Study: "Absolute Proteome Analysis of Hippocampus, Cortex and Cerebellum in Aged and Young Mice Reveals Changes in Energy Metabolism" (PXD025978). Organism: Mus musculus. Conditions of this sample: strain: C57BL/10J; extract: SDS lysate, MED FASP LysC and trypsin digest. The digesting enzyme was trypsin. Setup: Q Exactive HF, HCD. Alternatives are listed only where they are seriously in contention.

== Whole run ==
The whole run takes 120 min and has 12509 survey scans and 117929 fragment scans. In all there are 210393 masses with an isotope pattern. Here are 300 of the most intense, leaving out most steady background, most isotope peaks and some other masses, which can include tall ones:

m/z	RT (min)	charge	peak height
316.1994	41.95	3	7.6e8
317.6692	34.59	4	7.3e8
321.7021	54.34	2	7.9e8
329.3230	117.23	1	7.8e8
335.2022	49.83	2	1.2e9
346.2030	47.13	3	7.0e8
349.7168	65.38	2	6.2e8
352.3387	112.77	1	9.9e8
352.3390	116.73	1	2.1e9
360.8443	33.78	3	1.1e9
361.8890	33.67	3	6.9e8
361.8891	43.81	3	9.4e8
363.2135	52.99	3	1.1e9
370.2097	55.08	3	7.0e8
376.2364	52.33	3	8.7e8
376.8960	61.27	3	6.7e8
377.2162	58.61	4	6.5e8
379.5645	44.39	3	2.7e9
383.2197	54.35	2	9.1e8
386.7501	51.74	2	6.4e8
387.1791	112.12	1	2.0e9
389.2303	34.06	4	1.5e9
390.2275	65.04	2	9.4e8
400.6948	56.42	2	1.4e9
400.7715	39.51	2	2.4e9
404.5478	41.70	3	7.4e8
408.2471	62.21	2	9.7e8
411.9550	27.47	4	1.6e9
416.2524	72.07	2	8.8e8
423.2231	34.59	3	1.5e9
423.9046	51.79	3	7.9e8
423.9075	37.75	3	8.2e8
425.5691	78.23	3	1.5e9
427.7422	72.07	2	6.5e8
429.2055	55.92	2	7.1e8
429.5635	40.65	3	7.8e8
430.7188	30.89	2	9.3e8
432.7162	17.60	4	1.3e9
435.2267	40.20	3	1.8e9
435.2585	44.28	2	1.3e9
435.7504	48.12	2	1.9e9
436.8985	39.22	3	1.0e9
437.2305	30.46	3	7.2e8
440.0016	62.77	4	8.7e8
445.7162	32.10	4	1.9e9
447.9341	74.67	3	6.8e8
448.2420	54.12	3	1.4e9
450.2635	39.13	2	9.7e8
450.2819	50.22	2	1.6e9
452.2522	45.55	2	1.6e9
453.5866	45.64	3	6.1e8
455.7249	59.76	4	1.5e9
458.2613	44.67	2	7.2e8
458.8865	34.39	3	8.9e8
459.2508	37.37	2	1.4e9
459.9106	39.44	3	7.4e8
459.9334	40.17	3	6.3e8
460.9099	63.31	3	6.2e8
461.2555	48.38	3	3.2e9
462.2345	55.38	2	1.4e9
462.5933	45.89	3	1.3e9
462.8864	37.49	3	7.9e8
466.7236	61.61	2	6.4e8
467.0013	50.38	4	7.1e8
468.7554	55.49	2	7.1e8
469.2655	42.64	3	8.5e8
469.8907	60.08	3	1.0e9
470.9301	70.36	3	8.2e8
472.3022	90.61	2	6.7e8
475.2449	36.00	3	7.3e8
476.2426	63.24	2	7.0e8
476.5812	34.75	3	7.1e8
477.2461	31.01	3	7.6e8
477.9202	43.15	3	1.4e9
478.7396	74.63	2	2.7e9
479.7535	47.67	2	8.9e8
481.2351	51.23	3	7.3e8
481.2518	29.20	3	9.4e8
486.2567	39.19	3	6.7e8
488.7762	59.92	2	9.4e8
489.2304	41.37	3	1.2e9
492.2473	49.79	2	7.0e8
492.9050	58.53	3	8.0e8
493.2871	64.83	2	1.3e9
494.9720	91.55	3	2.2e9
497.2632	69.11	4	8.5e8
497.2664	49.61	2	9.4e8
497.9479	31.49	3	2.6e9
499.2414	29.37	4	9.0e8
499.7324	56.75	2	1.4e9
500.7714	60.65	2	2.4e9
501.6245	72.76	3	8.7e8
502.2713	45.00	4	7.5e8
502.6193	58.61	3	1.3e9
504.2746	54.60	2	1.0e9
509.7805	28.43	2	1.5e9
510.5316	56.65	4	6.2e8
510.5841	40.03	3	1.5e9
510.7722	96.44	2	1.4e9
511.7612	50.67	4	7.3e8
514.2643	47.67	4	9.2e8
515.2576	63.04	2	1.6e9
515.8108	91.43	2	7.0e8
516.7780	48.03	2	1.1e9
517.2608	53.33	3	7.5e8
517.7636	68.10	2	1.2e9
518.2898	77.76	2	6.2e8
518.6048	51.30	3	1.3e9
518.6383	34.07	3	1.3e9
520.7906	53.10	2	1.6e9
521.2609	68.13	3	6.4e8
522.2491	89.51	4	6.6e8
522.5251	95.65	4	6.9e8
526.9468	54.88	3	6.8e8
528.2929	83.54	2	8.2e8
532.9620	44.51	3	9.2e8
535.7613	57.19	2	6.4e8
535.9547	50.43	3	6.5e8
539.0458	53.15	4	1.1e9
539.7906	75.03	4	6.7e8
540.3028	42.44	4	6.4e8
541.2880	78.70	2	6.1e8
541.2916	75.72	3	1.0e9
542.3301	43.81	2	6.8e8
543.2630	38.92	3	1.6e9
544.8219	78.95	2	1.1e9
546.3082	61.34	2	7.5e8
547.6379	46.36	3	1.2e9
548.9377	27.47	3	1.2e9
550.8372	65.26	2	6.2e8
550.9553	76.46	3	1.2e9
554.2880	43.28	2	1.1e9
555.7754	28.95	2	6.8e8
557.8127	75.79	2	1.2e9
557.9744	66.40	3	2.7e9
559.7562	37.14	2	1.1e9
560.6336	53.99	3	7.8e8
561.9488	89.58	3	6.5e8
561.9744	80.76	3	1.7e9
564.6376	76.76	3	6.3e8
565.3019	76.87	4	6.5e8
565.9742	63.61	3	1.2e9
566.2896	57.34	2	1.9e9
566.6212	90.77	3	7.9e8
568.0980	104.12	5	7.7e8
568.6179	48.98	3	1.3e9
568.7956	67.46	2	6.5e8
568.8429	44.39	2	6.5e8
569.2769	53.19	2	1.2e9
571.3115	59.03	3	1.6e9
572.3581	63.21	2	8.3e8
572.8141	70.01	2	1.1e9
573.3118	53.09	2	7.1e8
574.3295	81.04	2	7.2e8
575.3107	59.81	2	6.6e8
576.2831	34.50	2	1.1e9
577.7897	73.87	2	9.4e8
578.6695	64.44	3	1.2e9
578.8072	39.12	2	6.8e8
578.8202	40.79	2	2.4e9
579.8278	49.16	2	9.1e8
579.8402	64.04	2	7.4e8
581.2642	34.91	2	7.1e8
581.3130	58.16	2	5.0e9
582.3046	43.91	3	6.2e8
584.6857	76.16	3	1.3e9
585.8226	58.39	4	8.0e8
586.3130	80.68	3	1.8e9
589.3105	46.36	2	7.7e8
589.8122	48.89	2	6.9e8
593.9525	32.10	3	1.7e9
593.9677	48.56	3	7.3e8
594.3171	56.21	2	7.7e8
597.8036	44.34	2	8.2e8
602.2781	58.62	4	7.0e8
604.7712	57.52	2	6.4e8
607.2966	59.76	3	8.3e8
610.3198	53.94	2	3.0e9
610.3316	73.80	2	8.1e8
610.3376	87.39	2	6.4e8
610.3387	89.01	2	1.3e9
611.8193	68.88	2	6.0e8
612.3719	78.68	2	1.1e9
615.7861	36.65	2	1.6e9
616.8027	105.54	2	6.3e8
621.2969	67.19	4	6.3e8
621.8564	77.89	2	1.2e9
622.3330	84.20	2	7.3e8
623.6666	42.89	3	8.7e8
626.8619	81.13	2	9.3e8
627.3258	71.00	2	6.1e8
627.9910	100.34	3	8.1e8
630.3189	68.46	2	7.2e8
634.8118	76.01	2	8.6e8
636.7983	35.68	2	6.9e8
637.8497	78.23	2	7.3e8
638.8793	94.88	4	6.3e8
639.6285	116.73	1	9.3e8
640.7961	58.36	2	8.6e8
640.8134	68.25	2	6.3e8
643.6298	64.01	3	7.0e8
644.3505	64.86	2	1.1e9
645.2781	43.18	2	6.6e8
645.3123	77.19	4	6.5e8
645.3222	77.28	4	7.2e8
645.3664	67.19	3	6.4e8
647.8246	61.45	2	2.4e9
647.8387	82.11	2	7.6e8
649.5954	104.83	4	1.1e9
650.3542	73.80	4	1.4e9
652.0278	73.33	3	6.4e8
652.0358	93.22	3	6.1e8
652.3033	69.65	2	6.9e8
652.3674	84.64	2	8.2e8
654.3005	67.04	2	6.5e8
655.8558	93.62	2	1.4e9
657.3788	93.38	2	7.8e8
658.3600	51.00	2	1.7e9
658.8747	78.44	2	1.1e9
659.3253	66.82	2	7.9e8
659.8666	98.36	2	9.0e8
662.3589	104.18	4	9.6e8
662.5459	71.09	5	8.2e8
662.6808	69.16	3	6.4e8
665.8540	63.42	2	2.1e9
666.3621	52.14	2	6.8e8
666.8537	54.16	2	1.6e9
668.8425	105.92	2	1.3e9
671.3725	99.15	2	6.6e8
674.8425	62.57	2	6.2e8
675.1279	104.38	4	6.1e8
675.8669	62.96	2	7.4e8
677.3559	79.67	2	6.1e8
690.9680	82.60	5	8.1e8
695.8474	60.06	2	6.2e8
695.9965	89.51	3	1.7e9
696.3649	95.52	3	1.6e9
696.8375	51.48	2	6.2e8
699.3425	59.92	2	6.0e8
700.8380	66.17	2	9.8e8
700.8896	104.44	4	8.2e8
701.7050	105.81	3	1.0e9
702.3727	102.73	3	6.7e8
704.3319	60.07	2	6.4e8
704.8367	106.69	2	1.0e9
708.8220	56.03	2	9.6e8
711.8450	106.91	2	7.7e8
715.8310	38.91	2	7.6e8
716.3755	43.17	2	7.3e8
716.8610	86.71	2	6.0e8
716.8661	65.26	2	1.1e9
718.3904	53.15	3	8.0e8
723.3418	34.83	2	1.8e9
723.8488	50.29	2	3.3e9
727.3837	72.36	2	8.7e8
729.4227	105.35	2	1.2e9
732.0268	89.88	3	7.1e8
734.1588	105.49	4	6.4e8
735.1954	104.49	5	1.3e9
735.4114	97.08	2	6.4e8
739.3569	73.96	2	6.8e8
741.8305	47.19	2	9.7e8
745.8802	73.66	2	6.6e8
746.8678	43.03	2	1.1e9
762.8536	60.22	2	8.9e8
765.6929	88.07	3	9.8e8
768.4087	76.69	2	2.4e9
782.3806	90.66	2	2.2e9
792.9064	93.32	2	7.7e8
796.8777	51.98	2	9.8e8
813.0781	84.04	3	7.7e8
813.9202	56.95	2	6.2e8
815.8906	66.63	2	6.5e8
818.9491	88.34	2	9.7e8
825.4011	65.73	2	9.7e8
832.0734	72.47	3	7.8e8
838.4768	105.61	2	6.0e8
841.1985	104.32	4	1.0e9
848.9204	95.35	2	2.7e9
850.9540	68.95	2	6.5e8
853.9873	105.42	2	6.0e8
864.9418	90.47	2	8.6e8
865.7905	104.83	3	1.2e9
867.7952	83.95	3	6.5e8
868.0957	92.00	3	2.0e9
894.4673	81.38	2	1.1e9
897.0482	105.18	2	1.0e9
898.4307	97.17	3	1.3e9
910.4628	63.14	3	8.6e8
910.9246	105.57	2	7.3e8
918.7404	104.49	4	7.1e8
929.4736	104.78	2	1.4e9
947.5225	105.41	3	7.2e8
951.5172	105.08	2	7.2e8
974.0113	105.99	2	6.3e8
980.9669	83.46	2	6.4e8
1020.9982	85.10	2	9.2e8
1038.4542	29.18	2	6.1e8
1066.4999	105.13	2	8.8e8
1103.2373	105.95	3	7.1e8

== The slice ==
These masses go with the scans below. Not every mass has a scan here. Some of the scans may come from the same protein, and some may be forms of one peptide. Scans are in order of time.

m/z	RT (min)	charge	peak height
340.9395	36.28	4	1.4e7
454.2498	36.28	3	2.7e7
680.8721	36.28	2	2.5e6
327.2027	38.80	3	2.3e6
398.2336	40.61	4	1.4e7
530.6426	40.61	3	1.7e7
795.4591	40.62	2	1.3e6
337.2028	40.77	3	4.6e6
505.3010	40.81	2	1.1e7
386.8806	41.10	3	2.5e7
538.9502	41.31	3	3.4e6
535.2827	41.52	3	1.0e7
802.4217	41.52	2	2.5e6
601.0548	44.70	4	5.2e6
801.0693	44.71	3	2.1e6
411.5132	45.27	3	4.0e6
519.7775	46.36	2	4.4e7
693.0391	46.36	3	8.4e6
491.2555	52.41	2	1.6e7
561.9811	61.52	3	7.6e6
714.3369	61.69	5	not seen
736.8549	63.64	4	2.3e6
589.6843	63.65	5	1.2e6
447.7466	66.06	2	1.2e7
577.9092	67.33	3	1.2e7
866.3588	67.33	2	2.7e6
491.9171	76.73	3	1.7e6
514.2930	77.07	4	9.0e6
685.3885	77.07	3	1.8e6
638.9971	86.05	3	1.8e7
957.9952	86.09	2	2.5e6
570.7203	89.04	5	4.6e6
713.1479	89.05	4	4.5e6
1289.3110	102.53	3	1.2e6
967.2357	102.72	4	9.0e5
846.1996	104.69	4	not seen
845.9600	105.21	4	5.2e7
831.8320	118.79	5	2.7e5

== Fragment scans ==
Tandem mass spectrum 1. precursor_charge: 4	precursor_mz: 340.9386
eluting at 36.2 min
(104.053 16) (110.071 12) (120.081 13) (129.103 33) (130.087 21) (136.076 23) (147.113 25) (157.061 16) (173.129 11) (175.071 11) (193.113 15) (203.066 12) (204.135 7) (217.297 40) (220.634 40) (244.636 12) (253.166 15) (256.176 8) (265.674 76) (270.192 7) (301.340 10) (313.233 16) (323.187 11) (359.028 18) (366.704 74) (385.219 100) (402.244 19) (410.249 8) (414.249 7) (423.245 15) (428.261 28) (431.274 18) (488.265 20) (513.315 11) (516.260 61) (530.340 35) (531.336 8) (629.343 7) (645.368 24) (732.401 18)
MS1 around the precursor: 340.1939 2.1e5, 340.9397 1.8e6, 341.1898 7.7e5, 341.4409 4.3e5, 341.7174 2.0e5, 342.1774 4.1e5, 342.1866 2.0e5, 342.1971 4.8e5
Assignment: LRDMLSDVRQK - almost certain
Source protein: Epidermal growth factor receptor substrate 15-like 1 (Eps15l1, Q60902)
Assignments:
imm. M	104.053
y1-H2O	129.103
y1-NH3	130.087
y1	147.113
int. SD-CO	175.071
b3²⁺	193.113
int. SD	203.066
b2-NH3	253.166
int. VR	256.176
y4²⁺	265.674
b2	270.192
y5²⁺	323.187
y6²⁺	366.704
b3	385.219
y3-NH3	414.249
y7²⁺	423.245
y3	431.274
a4	488.265
y4-NH3	513.315
b4	516.260
y4	530.340
b5	629.343
y5	645.368
y6	732.401

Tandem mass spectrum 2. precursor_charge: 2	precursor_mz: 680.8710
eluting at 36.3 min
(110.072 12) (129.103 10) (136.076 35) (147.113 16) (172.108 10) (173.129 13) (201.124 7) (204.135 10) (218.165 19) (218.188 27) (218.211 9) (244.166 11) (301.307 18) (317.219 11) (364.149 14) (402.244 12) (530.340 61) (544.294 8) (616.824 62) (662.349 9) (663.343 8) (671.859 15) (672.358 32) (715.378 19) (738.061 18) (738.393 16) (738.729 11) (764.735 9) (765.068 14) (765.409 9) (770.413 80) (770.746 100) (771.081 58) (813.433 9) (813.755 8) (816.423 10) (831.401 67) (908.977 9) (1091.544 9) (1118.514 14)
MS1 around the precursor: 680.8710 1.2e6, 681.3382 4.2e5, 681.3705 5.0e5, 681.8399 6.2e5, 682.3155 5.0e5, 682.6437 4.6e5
Assignment: LRDMLSDVRQK - highly likely
Source protein: Epidermal growth factor receptor substrate 15-like 1 (Eps15l1, Q60902)
Assignments:
y1-H2O	129.103
y1	147.113
y4	530.340
precursor-H2O²⁺	671.859
precursor-NH3²⁺	672.358
y6-NH3	715.378
b7	831.401
y9	1091.544

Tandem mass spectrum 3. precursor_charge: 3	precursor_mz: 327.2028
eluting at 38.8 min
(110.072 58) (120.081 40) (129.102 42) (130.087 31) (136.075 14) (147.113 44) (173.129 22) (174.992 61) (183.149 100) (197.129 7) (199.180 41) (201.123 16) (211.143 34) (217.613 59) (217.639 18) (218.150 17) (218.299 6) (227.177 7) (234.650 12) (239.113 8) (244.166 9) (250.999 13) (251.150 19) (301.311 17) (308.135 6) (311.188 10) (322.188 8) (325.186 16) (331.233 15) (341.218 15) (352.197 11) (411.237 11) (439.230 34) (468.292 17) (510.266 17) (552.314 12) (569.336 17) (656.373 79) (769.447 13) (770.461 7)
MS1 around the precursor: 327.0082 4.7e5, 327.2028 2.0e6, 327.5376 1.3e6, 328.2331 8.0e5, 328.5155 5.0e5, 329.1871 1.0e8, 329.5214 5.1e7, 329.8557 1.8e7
Assignment: PIISTHLAK - almost certain
Source protein: 26S proteasome non-ATPase regulatory subunit 11 (Psmd11, Q8BG32)
Assignments:
imm. H	110.072
y1-H2O	129.102
y1-NH3	130.087
y1	147.113
a2	183.149
int. II-CO	199.180
y2-NH3	201.123
b2	211.143
y2	218.150
int. II	227.177
y4²⁺	234.650
int. TH	239.113
int. HL	251.150
int. HLA	322.188
b6²⁺	325.186
y3	331.233
int. THL	352.197
int. ISTH	439.230
y4	468.292
y5-NH3	552.314
y5	569.336
y6	656.373
y7	769.447

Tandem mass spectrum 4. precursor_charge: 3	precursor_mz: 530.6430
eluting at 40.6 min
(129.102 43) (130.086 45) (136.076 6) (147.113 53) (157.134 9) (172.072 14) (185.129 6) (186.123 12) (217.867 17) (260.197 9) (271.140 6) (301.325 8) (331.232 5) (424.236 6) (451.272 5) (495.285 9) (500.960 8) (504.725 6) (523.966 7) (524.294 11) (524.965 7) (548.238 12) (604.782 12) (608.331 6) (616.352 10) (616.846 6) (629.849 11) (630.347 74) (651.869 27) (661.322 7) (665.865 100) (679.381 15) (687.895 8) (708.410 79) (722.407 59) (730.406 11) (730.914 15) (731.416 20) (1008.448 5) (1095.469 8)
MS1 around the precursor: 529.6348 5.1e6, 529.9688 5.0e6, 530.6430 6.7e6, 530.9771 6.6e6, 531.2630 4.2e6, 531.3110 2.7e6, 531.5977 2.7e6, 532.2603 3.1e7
Assignment: LALRYAGRQTEALK - highly likely
Source protein: 26S proteasome non-ATPase regulatory subunit 11 (Psmd11, Q8BG32)
Assignments:
y1-H2O	129.102
y1-NH3	130.086
imm. Y	136.076
y1	147.113
a2	157.134
b2	185.129
y2	260.197
y3	331.232
b8²⁺	451.272
precursor-NH3³⁺	524.965
b11²⁺	630.347
b12²⁺	665.865
b13²⁺	722.407
y13-NH3²⁺	730.406

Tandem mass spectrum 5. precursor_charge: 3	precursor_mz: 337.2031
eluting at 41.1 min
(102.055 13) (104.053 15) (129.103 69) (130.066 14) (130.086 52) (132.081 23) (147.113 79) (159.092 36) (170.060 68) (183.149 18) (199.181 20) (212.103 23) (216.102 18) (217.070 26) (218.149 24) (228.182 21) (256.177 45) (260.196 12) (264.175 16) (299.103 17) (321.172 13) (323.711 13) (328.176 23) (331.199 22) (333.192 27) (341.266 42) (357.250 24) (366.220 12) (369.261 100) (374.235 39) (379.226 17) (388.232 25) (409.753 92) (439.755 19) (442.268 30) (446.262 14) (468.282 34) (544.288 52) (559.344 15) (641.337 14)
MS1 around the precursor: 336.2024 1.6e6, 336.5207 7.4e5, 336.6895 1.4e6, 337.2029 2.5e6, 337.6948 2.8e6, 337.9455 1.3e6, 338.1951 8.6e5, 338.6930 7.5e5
Assignment: RVLPPNWK - almost certain
Source protein: Small ribosomal subunit protein uS15 (Rps13, P62301)
Assignments:
y1-H2O	129.103
y1-NH3	130.086
y1	147.113
imm. W	159.092
int. PN	212.103
a2	228.182
b2	256.177
y5²⁺	321.172
precursor-H2O³⁺	331.199
y2	333.192
a3	341.266
b3	369.261
y4	544.288
y5	641.337

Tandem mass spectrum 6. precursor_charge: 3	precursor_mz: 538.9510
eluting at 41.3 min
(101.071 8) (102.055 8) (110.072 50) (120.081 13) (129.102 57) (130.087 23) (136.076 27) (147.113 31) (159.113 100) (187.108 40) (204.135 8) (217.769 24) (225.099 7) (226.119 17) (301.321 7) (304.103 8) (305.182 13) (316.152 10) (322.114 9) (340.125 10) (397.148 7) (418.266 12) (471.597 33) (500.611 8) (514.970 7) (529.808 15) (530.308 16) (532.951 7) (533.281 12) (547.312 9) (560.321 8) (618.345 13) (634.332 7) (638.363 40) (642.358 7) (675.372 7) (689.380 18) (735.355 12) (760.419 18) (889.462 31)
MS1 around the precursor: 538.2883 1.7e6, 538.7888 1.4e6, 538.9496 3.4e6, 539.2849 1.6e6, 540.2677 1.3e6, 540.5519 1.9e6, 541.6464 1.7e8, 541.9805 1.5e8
Assignment: DSHGVAQVRFVTGNK - highly likely
Source protein: Small ribosomal subunit protein uS15 (Rps13, P62301)
Assignments:
imm. Q	101.071
imm. H	110.072
imm. F	120.081
y1-H2O	129.102
y1-NH3	130.087
y1	147.113
b3-H2O	322.114
b3	340.125
b4	397.148
y13³⁺	471.597
y14³⁺	500.611
precursor-H2O³⁺	532.951
precursor-H2O³⁺ iso1	533.281
y10²⁺	560.321
y12²⁺	638.363
Looks chimeric with: SVEAAAELSAK/2 at m/z 538.29, with b2 187.108, y3 305.182, b3 316.152, y4 418.266, y5 547.312, y6 618.345, y7 689.380, y8 760.419, y9 889.462

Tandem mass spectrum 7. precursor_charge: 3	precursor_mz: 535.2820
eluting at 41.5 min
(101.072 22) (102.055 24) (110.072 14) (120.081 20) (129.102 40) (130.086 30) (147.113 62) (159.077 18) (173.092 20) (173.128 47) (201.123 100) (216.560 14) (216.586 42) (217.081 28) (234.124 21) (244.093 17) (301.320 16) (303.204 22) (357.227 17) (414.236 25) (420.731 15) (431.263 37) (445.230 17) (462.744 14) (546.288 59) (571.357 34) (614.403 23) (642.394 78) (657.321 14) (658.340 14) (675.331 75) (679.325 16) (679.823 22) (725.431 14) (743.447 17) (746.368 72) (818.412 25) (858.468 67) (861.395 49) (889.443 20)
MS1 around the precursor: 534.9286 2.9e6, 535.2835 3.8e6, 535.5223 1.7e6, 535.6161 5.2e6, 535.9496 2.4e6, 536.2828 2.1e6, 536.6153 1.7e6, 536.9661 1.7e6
Assignment: SIRITATDAEDQGVK - almost certain
Source protein: Ran-binding protein 3 (Ranbp3, Q9CT10)
Assignments:
imm. Q	101.072
imm. E	102.055
y1-H2O	129.102
y1-NH3	130.086
y1	147.113
int. TA	173.092
a2	173.128
b2	201.123
int. TD	217.081
int. DQ	244.093
y3	303.204
b3	357.227
y4-NH3	414.236
b8-H2O²⁺	420.731
y4	431.263
y5	546.288
b5	571.357
a6	614.403
b6	642.394
y6-H2O	657.321
y6	675.331
b7-H2O	725.431
b7	743.447
y7	746.368
b8	858.468
y8	861.395

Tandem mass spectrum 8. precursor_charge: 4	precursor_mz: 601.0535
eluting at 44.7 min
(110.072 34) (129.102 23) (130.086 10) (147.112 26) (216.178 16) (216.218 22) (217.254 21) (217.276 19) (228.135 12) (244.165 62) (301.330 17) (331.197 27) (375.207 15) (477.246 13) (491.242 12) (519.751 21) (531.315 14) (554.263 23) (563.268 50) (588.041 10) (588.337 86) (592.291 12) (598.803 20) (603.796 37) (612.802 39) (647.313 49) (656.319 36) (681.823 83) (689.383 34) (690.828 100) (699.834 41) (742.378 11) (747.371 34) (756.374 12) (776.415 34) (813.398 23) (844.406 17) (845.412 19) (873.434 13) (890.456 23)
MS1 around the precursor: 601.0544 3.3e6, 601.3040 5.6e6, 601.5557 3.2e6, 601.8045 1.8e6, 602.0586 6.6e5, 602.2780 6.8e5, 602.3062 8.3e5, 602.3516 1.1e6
Assignment: DSLRSTPSHGSVSSLNSTGSLSPK - almost certain
Source protein: Epidermal growth factor receptor substrate 15-like 1 (Eps15l1, Q60902)
Assignments:
imm. H	110.072
y1-H2O	129.102
y1-NH3	130.086
y1	147.112
int. LN	228.135
y2	244.165
y3	331.197
b9²⁺	491.242
b10²⁺	519.751
y5	531.315
b11-H2O²⁺	554.263
b11²⁺	563.268
y6	588.337
b12-H2O²⁺	603.796
b12²⁺	612.802
b13-H2O²⁺	647.313
b13²⁺	656.319
y7	689.383
b14-H2O²⁺	690.828
b14²⁺	699.834
b15-H2O²⁺	747.371
b15²⁺	756.374
y8	776.415
b16²⁺	813.398
y9-NH3	873.434
y9	890.456

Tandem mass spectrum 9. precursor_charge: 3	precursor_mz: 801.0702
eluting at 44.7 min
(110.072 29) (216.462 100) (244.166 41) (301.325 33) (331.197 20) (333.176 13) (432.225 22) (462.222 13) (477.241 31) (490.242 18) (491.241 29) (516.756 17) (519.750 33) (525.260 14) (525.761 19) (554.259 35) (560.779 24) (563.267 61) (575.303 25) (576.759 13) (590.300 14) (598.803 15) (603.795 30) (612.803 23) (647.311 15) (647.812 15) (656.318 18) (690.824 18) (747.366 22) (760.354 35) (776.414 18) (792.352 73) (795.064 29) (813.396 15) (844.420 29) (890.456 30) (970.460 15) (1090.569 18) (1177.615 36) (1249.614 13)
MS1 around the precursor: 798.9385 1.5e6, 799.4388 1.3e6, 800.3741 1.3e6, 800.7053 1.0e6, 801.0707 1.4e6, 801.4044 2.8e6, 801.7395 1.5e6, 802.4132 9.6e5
The same neutral mass as scan 8, at another charge and at about the same time. Shared peaks include that scan's b11²⁺, b12²⁺, b13²⁺, b16²⁺, y2, y3, y8 and y9.
Assignment: DSLRSTPSHGSVSSLNSTGSLSPK - highly likely
Source protein: Epidermal growth factor receptor substrate 15-like 1 (Eps15l1, Q60902)
Assignments:
imm. H	110.072
y2	244.166
y3	331.197
b9²⁺	491.241
b10²⁺	519.750
b11-H2O²⁺	554.259
b11²⁺	563.267
b12-H2O²⁺	603.795
b12²⁺	612.803
b13-H2O²⁺	647.311
b13-H2O²⁺ iso1	647.812
b13²⁺	656.318
b14-H2O²⁺	690.824
b15-H2O²⁺	747.366
y8	776.414
precursor-H2O³⁺	795.064
b16²⁺	813.396
b8	844.420
y9	890.456
b20-H2O²⁺	970.460
y11	1090.569
y12	1177.615

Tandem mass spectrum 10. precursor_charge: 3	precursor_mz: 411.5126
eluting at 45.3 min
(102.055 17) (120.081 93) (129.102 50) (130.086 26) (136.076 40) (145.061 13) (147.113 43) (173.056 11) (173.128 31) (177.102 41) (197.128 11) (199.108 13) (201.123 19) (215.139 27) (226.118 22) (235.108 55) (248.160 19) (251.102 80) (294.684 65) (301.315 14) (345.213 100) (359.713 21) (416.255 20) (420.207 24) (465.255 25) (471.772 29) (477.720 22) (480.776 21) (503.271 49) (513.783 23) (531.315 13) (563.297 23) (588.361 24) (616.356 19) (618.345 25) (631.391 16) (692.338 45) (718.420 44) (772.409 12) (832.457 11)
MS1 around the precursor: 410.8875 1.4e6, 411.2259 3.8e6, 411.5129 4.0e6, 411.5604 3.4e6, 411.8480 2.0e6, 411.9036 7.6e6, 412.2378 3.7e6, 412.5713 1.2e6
Assignment: DYDFEERMK - almost certain
Source protein: Zinc finger matrin-type protein 2 (Zmat2, Q9CPW7)
Assignments:
imm. E	102.055
imm. F	120.081
y1-H2O	129.102
y1-NH3	130.086
imm. Y	136.076
y1	147.113
a2	251.102
y6²⁺	420.207
y7²⁺	477.720
y4	563.297
y5	692.338
Looks chimeric with: AARFGISSVPTK/3 at m/z 411.90, with y2 248.160, y3 345.213, b5 503.271, y5 531.315, b6 616.356, y6 618.345

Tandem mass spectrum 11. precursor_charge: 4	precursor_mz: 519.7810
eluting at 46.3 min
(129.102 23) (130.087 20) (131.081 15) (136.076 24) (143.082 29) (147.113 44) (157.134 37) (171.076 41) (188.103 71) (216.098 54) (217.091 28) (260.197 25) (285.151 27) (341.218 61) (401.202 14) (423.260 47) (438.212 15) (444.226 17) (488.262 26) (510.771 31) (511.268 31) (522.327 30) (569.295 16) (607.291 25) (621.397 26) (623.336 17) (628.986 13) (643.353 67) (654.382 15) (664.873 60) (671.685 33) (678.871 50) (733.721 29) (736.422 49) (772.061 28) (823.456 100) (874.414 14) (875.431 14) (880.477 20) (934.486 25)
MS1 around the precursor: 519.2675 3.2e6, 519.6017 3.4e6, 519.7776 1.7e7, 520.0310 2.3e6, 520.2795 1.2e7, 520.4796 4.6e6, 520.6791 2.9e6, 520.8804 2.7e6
Assignment: ARAALTSARTTANAIYCPPK - highly likely
Source protein: 26S proteasome non-ATPase regulatory subunit 11 (Psmd11, Q8BG32)
Assignments:
y1-H2O	129.102
y1-NH3	130.087
imm. Y	136.076
y1	147.113
y3	341.218
y4	444.226
y5	607.291
b13²⁺	643.353
b14²⁺	678.871
Looks chimeric with: NTSDVVYLK/2 at m/z 519.78, with b2 216.098, y2 260.197, y3 423.260, y4 522.327, y5 621.397, y6 736.422, y7 823.456

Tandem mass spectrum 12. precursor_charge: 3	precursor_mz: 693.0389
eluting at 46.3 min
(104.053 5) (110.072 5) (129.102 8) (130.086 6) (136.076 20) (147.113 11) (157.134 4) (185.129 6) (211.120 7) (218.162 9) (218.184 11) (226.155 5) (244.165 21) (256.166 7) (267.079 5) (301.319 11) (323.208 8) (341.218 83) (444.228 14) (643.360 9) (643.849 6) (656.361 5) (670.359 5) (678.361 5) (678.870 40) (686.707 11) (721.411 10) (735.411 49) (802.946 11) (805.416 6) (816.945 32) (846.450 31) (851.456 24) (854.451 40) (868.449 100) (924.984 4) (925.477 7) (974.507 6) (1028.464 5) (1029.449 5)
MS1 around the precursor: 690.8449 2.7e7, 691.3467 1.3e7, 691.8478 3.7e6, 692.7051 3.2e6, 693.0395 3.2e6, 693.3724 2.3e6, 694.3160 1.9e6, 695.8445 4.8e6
Assignment: ARAALTSARTTANAIYCPPK via the M+1 peak - highly likely
Source protein: 26S proteasome non-ATPase regulatory subunit 11 (Psmd11, Q8BG32)
Assignments:
y1-H2O	129.102
y1-NH3	130.086
imm. Y	136.076
y1	147.113
int. AL-CO	157.134
int. AL	185.129
b2-NH3	211.120
y2-H2O	226.155
y2	244.165
int. AAL	256.166
int. YC	267.079
y3-H2O	323.208
y3	341.218
y4	444.228
b14-NH3²⁺	670.359
b14²⁺	678.870
precursor-H2O³⁺	686.707
b15²⁺	735.411
b16²⁺	816.945
b17²⁺	868.449
y18²⁺	924.984

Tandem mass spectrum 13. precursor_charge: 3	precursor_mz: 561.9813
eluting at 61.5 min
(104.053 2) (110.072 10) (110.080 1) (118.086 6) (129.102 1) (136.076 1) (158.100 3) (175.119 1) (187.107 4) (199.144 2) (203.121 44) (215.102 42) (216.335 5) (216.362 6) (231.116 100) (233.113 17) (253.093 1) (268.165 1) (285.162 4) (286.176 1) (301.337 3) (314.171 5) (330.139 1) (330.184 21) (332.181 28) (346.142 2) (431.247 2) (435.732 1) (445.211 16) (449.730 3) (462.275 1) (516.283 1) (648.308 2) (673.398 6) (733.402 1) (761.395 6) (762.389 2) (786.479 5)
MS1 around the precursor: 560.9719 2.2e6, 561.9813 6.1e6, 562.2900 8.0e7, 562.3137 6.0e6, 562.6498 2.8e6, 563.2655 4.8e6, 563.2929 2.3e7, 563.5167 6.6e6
Assignment: RYQEALHLGSQLLR - highly likely
Source protein: 26S proteasome non-ATPase regulatory subunit 11 (Psmd11, Q8BG32)
Assignments:
imm. H	110.072
imm. Y	136.076
y1	175.119
b7²⁺	449.730
y8²⁺	462.275
b5	648.308
y6	673.398
a6	733.402
b6	761.395
y7	786.479

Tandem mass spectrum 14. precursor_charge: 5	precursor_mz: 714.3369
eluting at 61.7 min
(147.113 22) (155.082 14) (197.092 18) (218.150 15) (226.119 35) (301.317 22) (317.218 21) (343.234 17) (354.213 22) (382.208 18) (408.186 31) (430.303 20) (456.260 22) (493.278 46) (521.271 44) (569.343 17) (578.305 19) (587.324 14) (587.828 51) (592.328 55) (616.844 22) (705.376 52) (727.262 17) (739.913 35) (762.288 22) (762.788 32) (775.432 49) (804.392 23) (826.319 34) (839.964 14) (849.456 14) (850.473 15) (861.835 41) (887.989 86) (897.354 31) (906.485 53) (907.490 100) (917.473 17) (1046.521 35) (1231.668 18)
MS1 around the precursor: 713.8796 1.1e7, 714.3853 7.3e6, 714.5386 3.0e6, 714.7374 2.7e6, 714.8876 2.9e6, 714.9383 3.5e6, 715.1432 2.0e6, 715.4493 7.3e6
Assignment: TPHGTSEEGHCEEEQAAPQAFVFGQNLRDRVK - highly likely
Source protein: Ran-binding protein 3 (Ranbp3, Q9CT10)
Assignments:
y1	147.113
y15³⁺	592.328
y10²⁺	616.844
y12²⁺	739.913
b14²⁺	762.288
b14²⁺ iso1	762.788
y13²⁺	775.432
b15²⁺	826.319
b16²⁺	861.835
y15²⁺	887.989
b17²⁺	897.354

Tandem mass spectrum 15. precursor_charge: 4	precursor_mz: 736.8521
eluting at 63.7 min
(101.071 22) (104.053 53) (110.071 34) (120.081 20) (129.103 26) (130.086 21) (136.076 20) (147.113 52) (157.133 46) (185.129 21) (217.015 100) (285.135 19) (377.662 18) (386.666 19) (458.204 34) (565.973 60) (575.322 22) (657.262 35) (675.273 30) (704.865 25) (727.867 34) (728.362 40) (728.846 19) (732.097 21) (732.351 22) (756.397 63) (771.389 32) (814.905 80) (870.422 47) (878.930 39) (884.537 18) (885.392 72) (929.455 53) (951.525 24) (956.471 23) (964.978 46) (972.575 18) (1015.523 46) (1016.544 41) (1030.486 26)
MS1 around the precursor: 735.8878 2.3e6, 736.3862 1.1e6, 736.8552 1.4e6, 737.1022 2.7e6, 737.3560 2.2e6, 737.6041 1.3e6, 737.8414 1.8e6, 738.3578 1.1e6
Assignment: FHDTSSPLMATQSSAETHWAVRVEEK - highly likely
Source protein: Epidermal growth factor receptor substrate 15-like 1 (Eps15l1, Q60902)
Assignments:
imm. Q	101.071
imm. M	104.053
imm. H	110.071
imm. F	120.081
y1-H2O	129.103
y1-NH3	130.086
y1	147.113
b2	285.135
b7-H2O²⁺	377.662
b7²⁺	386.666
b6-H2O	657.262
b6	675.273
y12²⁺	727.867
precursor-H2O⁴⁺	732.351
y13²⁺	771.389
y14²⁺	814.905
y15-NH3²⁺	870.422
y15²⁺	878.930
y16²⁺	929.455
y17-NH3²⁺	956.471
y17²⁺	964.978
y8	1016.544
y18²⁺	1030.486

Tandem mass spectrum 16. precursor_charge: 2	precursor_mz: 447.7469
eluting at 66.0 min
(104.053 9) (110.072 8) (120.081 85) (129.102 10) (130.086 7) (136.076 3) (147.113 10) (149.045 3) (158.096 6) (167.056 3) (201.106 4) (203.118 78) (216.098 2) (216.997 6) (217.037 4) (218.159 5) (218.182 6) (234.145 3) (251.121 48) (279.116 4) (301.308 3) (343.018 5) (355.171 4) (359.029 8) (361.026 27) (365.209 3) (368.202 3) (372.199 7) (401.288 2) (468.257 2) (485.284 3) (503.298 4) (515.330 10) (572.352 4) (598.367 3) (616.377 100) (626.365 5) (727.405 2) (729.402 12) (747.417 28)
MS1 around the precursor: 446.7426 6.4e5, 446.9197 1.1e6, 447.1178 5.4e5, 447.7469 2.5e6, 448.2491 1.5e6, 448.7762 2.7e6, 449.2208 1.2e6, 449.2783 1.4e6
Assignment: FMTNRLL - highly likely
Source protein: Small ribosomal subunit protein eS24 (Rps24, P62849)
Assignments:
imm. M	104.053
imm. F	120.081
int. TN	216.098
a2	251.121
b2	279.116
y6-H2O²⁺	365.209
int. TNR	372.199
y3	401.288
int. TNRL	485.284
y4	515.330
y5-H2O	598.367
y5	616.377
y6-H2O	729.402
y6	747.417

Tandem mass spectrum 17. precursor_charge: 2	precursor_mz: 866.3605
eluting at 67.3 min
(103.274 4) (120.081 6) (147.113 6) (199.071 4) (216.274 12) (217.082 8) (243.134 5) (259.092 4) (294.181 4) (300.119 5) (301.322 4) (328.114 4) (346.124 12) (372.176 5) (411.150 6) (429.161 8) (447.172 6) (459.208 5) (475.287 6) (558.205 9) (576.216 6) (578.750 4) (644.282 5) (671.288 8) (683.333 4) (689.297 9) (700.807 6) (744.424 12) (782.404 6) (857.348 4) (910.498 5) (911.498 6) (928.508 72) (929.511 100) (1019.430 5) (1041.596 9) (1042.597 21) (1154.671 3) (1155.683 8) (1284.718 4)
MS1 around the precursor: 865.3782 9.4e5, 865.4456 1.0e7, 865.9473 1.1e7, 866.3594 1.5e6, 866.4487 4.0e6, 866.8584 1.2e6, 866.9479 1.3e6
Assignment: ESDPFHSSSSDDFFK - highly likely
Source protein: Epidermal growth factor receptor substrate 15-like 1 (Eps15l1, Q60902)
Assignments:
imm. F	120.081
y1	147.113
b2-H2O	199.071
b2	217.082
y2	294.181
b4-H2O	411.150
b4	429.161
y10²⁺	578.750
y12²⁺	700.807
precursor-H2O²⁺	857.348
y9	1019.430
Looks chimeric with: ETSEELLPSPTATQVK/2 at m/z 865.45, with b4 447.172, y4 475.287, b5 576.216, b6 689.297, y7 744.424, y9 928.508, y10 1041.596, y11 1154.671

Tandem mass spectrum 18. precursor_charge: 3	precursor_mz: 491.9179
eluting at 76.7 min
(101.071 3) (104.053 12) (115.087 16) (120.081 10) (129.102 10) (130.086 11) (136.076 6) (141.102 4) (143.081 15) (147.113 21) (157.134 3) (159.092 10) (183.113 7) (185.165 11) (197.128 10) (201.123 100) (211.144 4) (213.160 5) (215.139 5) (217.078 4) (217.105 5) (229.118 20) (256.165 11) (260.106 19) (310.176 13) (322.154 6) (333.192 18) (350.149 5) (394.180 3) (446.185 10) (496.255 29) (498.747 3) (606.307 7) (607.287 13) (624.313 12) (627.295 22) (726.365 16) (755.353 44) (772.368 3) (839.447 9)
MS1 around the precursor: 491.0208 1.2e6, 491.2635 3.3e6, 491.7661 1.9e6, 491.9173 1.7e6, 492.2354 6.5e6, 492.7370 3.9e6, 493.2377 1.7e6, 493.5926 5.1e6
Assignment: EIAFQLHEDLMK - highly likely
Source protein: SLIT-ROBO Rho GTPase-activating protein 1 (Srgap1, Q91Z69)
Assignments:
imm. Q	101.071
imm. M	104.053
imm. F	120.081
y1-H2O	129.102
y1-NH3	130.086
y1	147.113
a2	215.139
y8-NH3²⁺	498.747
y6-NH3	755.353
y6	772.368
b7	839.447
Looks chimeric with: AALVMYWK/2 at m/z 491.26, with b2 143.081, b3 256.165, y2 333.192, y3 496.255, y4 627.295, y5 726.365

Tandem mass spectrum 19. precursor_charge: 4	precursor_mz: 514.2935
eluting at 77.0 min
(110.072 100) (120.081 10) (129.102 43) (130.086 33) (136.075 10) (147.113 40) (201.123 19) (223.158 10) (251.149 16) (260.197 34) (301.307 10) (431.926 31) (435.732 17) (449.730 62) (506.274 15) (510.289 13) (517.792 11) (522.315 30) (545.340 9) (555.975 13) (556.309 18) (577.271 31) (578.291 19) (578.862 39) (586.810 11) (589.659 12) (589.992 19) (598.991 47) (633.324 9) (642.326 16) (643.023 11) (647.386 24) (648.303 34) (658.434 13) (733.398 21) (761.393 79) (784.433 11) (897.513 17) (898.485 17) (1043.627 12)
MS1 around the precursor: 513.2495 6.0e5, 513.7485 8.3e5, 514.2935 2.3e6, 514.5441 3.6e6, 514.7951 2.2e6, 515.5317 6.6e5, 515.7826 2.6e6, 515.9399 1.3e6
Relative to scan 13, this peptide measures about 370.22 Da heavier. The peaks in common include scan 13's b5, b6 and b7²⁺. Moved by the same mass, divided by the ion's charge: scan 13's y1 to 545.340 (y4 here), y6 to 1043.627 (y9 here), y8²⁺ to 647.386 (y11²⁺ here).
Assignment: RYQEALHLGSQLLRELK - almost certain
Source protein: 26S proteasome non-ATPase regulatory subunit 11 (Psmd11, Q8BG32)
Assignments:
imm. H	110.072
y1-H2O	129.102
y1-NH3	130.086
imm. Y	136.075
y1	147.113
int. LH	251.149
y2	260.197
y11³⁺	431.926
b7²⁺	449.730
b8²⁺	506.274
y9²⁺	522.315
y4	545.340
b14³⁺	555.975
b14³⁺ iso1	556.309
b4	577.271
b10²⁺	578.291
y10²⁺	578.862
b15³⁺	598.991
b11-H2O²⁺	633.324
b11²⁺	642.326
y11²⁺	647.386
b5	648.303
y5	658.434
a6	733.398
b6	761.393
y9	1043.627

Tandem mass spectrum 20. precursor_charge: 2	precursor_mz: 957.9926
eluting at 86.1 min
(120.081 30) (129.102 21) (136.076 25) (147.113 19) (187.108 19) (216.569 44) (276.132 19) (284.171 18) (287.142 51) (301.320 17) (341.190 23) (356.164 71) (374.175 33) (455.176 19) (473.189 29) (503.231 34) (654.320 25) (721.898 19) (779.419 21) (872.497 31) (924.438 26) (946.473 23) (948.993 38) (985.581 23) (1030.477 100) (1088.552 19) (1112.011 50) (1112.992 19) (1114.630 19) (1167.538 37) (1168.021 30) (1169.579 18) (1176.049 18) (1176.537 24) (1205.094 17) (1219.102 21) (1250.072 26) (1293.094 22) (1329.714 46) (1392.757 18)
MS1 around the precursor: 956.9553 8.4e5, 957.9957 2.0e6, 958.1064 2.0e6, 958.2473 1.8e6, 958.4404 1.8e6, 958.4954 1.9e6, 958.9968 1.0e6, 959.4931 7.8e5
Assignment: ELDDISQEIAQLQREK - highly likely
Source protein: Epidermal growth factor receptor substrate 15-like 1 (Eps15l1, Q60902)
Assignments:
y1-H2O	129.102
y1	147.113
b4-H2O	455.176
b4	473.189
y12²⁺	721.898
y13²⁺	779.419
y7	872.497
precursor-H2O²⁺	948.993
y8	985.581
y9	1114.630
y11	1329.714

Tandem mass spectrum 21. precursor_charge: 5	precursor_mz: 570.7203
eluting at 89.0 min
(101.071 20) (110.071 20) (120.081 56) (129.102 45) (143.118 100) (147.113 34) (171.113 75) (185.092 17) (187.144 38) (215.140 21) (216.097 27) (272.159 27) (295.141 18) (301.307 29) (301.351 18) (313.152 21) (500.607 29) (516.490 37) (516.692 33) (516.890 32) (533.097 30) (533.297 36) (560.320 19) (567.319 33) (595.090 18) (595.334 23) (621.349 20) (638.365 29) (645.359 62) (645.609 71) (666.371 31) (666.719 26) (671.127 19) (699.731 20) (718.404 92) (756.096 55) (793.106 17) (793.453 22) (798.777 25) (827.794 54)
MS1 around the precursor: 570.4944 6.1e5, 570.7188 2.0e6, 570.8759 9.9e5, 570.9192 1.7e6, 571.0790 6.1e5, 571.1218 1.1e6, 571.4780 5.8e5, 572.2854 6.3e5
Against scan 6, this peptide measures about 1234.73 Da heavier. Shared peaks include scan 6's y1, y10²⁺, y12²⁺ and y14³⁺.
Assignment: GLTPSQIGVILRDSHGVAQVRFVTGNK - highly likely
Source protein: Small ribosomal subunit protein uS15 (Rps13, P62301)
Assignments:
imm. Q	101.071
imm. H	110.071
imm. F	120.081
y1-H2O	129.102
a2	143.118
y1	147.113
b2	171.113
int. PS	185.092
int. LT-CO	187.144
int. LT	215.140
int. SQ	216.097
b3	272.159
int. PSQ-H2O	295.141
int. PSQ	313.152
y14³⁺	500.607
y24⁵⁺	516.490
y24⁵⁺ iso1	516.692
y24⁵⁺ iso2	516.890
y10²⁺	560.320
precursor-NH3⁵⁺	567.319
y12²⁺	638.365
y18³⁺	666.371
y20³⁺	718.404
y21³⁺	756.096
y22³⁺	798.777
y23³⁺	827.794

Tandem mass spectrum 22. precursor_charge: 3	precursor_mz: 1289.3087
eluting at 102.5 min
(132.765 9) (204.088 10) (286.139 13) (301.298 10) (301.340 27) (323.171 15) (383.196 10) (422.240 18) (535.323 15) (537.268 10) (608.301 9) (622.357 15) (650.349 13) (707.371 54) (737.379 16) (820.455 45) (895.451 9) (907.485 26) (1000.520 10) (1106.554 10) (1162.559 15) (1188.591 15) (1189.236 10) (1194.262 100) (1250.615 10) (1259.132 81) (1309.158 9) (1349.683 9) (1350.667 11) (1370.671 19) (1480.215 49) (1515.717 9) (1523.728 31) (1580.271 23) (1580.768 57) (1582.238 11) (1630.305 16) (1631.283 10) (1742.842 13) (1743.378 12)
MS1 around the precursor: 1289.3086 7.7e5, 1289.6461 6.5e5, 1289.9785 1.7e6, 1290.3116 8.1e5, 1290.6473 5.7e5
Assignment: GIDPPQVLSPDMVPPSERGTPIPDSSSTLASGEFTGVK - highly likely
Source protein: Epidermal growth factor receptor substrate 15-like 1 (Eps15l1, Q60902)
Assignments:
b3	286.139
int. PPQ	323.171
b4	383.196
int. PPQV	422.240
int. PPQVL	535.323
b6	608.301
int. PPQVLS	622.357
b7	707.371
y7	737.379
b8	820.455
y9	895.451
b9	907.485
y35³⁺	1194.262
b12	1250.615
y25²⁺	1259.132
b13	1349.683
y14	1370.671
y29²⁺	1480.215
y30²⁺	1523.728
y31²⁺	1580.271
y31²⁺ iso1	1580.768
b17-NH3	1742.842

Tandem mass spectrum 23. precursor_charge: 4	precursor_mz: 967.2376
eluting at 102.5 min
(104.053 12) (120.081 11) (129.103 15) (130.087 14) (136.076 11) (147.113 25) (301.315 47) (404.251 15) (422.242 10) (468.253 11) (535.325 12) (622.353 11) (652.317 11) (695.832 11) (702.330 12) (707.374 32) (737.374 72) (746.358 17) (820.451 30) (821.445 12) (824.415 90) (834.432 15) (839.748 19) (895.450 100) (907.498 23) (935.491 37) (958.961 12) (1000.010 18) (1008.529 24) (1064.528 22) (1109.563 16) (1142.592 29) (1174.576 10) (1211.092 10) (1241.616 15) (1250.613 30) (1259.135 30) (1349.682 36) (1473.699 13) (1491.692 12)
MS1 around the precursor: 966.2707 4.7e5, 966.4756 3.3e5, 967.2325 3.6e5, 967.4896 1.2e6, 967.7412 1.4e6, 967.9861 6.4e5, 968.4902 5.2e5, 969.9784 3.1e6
The same neutral mass as scan 22, at another charge and at about the same time. Shared peaks include that scan's b7, b8, b9, b12, b13, y7, y9 and y25²⁺.
Assignment: GIDPPQVLSPDMVPPSERGTPIPDSSSTLASGEFTGVK - highly likely
Source protein: Epidermal growth factor receptor substrate 15-like 1 (Eps15l1, Q60902)
Assignments:
imm. M	104.053
imm. F	120.081
y1-H2O	129.103
y1-NH3	130.087
y1	147.113
y4	404.251
int. PPQV	422.242
int. PPQVL	535.325
int. PPQVLS	622.353
b7	707.374
y7	737.374
b8	820.451
y8	824.415
y25³⁺	839.748
y9	895.450
b9	907.498
y10	1008.529
y11	1109.563
b22²⁺	1142.592
b12	1250.613
y25²⁺	1259.135
b13	1349.682

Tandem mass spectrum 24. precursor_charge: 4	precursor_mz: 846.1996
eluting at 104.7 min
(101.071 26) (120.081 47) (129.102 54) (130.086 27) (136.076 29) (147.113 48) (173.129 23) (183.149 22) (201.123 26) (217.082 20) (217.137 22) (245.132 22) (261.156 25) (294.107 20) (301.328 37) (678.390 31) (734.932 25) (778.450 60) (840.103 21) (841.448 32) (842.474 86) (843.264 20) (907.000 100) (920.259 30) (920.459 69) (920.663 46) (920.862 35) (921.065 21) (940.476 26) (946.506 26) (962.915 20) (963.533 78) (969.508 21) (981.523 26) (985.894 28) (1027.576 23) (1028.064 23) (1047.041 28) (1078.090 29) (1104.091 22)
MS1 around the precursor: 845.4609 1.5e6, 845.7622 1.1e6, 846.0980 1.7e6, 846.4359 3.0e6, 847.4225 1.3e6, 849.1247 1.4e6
Assignment: SELNRLQQEETQLEQSIQAGRAQLETILR - highly likely
Source protein: Epidermal growth factor receptor substrate 15-like 1 (Eps15l1, Q60902)
Assignments:
imm. Q	101.071
b2	217.082
y12²⁺	678.390
y13²⁺	734.932
y14²⁺	778.450
b7	841.448
y15²⁺	842.474
y16²⁺	907.000
y17²⁺	963.533
b8	969.508
y18²⁺	1027.576
y19²⁺	1078.090

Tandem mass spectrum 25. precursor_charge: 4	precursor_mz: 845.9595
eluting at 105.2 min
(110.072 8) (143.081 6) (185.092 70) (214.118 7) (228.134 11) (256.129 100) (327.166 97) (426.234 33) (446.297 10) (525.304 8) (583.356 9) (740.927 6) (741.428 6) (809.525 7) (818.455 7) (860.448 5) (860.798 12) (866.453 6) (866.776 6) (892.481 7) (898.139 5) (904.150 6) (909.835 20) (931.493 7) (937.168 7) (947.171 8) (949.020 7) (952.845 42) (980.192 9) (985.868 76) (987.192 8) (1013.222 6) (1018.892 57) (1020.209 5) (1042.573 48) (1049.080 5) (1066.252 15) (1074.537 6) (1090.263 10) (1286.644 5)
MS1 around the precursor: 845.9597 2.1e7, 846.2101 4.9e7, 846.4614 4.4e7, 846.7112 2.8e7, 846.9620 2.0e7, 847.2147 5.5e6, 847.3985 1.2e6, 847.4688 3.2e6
Assignment: [Acetyl]-AAAAVVEFQRAQSLLSTDREASIDILHSIVK - highly likely
Source protein: 26S proteasome non-ATPase regulatory subunit 11 (Psmd11, Q8BG32)
Assignments:
imm. H	110.072
int. AA	143.081
b2	185.092
int. AAA	214.118
a3	228.134
b3	256.129
b4	327.166
b5	426.234
y4	446.297
b6	525.304
y5	583.356
y13²⁺	740.927
y13²⁺ iso1	741.428
y7	809.525
y16²⁺	892.481
y24³⁺	909.835
y17²⁺	949.020
y25³⁺	952.845
y26³⁺	985.868
y27³⁺	1018.892
y28³⁺	1042.573
y19²⁺	1049.080
y29³⁺	1066.252
b24²⁺	1286.644

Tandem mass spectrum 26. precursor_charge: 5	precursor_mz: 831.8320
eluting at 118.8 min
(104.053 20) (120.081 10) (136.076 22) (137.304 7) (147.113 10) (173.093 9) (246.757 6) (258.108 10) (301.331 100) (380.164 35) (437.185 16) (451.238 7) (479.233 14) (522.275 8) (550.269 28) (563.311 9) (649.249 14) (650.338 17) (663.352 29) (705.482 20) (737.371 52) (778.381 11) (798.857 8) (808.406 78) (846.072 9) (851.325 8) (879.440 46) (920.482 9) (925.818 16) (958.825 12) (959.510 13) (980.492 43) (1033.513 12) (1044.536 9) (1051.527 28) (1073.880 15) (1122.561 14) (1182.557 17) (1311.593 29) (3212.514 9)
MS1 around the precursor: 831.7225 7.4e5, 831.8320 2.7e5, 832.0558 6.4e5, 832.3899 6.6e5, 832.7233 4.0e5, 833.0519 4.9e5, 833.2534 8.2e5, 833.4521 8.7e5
Assignment: unassigned
Several fragments fit a peptide of similar m/z: LCYVALDFEQEMATAASSSSLEK/3 at m/z 831.72, with y1 147.113, b3 380.164, b4 479.233, b5 550.269, y6 650.338, b6 663.352, y7 737.371, b7 778.381, y8 808.406, y9 879.440, y10 980.492, y11 1051.527, b10 1182.557, b11 1311.593

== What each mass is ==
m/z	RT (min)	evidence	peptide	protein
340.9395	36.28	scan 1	LRDMLSDVRQK	Eps15l1
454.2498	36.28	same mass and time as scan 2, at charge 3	LRDMLSDVRQK	Eps15l1
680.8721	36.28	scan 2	LRDMLSDVRQK	Eps15l1
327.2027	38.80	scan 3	PIISTHLAK	Psmd11
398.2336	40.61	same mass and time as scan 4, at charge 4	LALRYAGRQTEALK	Psmd11
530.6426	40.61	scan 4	LALRYAGRQTEALK	Psmd11
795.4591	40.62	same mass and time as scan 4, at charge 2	LALRYAGRQTEALK	Psmd11
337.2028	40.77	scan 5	RVLPPNWK	Rps13
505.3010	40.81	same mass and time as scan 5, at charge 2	RVLPPNWK	Rps13
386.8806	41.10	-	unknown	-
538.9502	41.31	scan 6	DSHGVAQVRFVTGNK	Rps13
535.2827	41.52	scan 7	SIRITATDAEDQGVK	Ranbp3
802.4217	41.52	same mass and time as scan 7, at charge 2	SIRITATDAEDQGVK	Ranbp3
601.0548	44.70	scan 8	DSLRSTPSHGSVSSLNSTGSLSPK	Eps15l1
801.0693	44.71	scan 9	DSLRSTPSHGSVSSLNSTGSLSPK	Eps15l1
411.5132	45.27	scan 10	DYDFEERMK	Zmat2
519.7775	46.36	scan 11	ARAALTSARTTANAIYCPPK	Psmd11
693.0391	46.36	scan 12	ARAALTSARTTANAIYCPPK via the M+1 peak	Psmd11
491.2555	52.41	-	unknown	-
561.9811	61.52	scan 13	RYQEALHLGSQLLR	Psmd11
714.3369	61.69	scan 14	TPHGTSEEGHCEEEQAAPQAFVFGQNLRDRVK	Ranbp3
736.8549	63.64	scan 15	FHDTSSPLMATQSSAETHWAVRVEEK	Eps15l1
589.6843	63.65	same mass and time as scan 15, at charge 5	FHDTSSPLMATQSSAETHWAVRVEEK	Eps15l1
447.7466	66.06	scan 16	FMTNRLL	Rps24
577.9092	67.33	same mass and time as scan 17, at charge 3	ESDPFHSSSSDDFFK	Eps15l1
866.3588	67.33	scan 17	ESDPFHSSSSDDFFK	Eps15l1
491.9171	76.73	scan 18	EIAFQLHEDLMK	Srgap1
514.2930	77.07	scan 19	RYQEALHLGSQLLRELK	Psmd11
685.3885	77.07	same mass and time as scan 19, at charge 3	RYQEALHLGSQLLRELK	Psmd11
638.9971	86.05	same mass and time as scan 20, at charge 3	ELDDISQEIAQLQREK	Eps15l1
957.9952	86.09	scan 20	ELDDISQEIAQLQREK	Eps15l1
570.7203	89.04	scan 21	GLTPSQIGVILRDSHGVAQVRFVTGNK	Rps13
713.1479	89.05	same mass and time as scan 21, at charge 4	GLTPSQIGVILRDSHGVAQVRFVTGNK	Rps13
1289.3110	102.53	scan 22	GIDPPQVLSPDMVPPSERGTPIPDSSSTLASGEFTGVK	Eps15l1
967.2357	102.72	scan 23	GIDPPQVLSPDMVPPSERGTPIPDSSSTLASGEFTGVK	Eps15l1
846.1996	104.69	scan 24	SELNRLQQEETQLEQSIQAGRAQLETILR	Eps15l1
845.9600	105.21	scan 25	[Acetyl]-AAAAVVEFQRAQSLLSTDREASIDILHSIVK	Psmd11
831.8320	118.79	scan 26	unknown	-

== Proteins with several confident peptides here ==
- Scans 1, 2, 8, 9, 15, 17, 20, 22, 23 and 24: 7 peptides of Epidermal growth factor receptor substrate 15-like 1 (Eps15l1, Q60902). These scans cover residues 103-128, 234-257, 345-398, 457-467, 501-529 and 663-677 of its 907 residues.
- Scans 3, 4, 11, 12, 13, 19 and 25: 6 peptides of 26S proteasome non-ATPase regulatory subunit 11 (Psmd11, Q8BG32). These scans cover residues 2-32, 142-158, 186-205, 275-288 and 317-325 of its 422 residues.
- Scans 5, 6 and 21: 3 peptides of Small ribosomal subunit protein uS15 (Rps13, P62301). These scans cover residues 44-70 and 133-140 of its 151 residues.
- Scans 7 and 14: 2 peptides of Ran-binding protein 3 (Ranbp3, Q9CT10). These scans cover residues 165-196 and 396-410 of its 491 residues.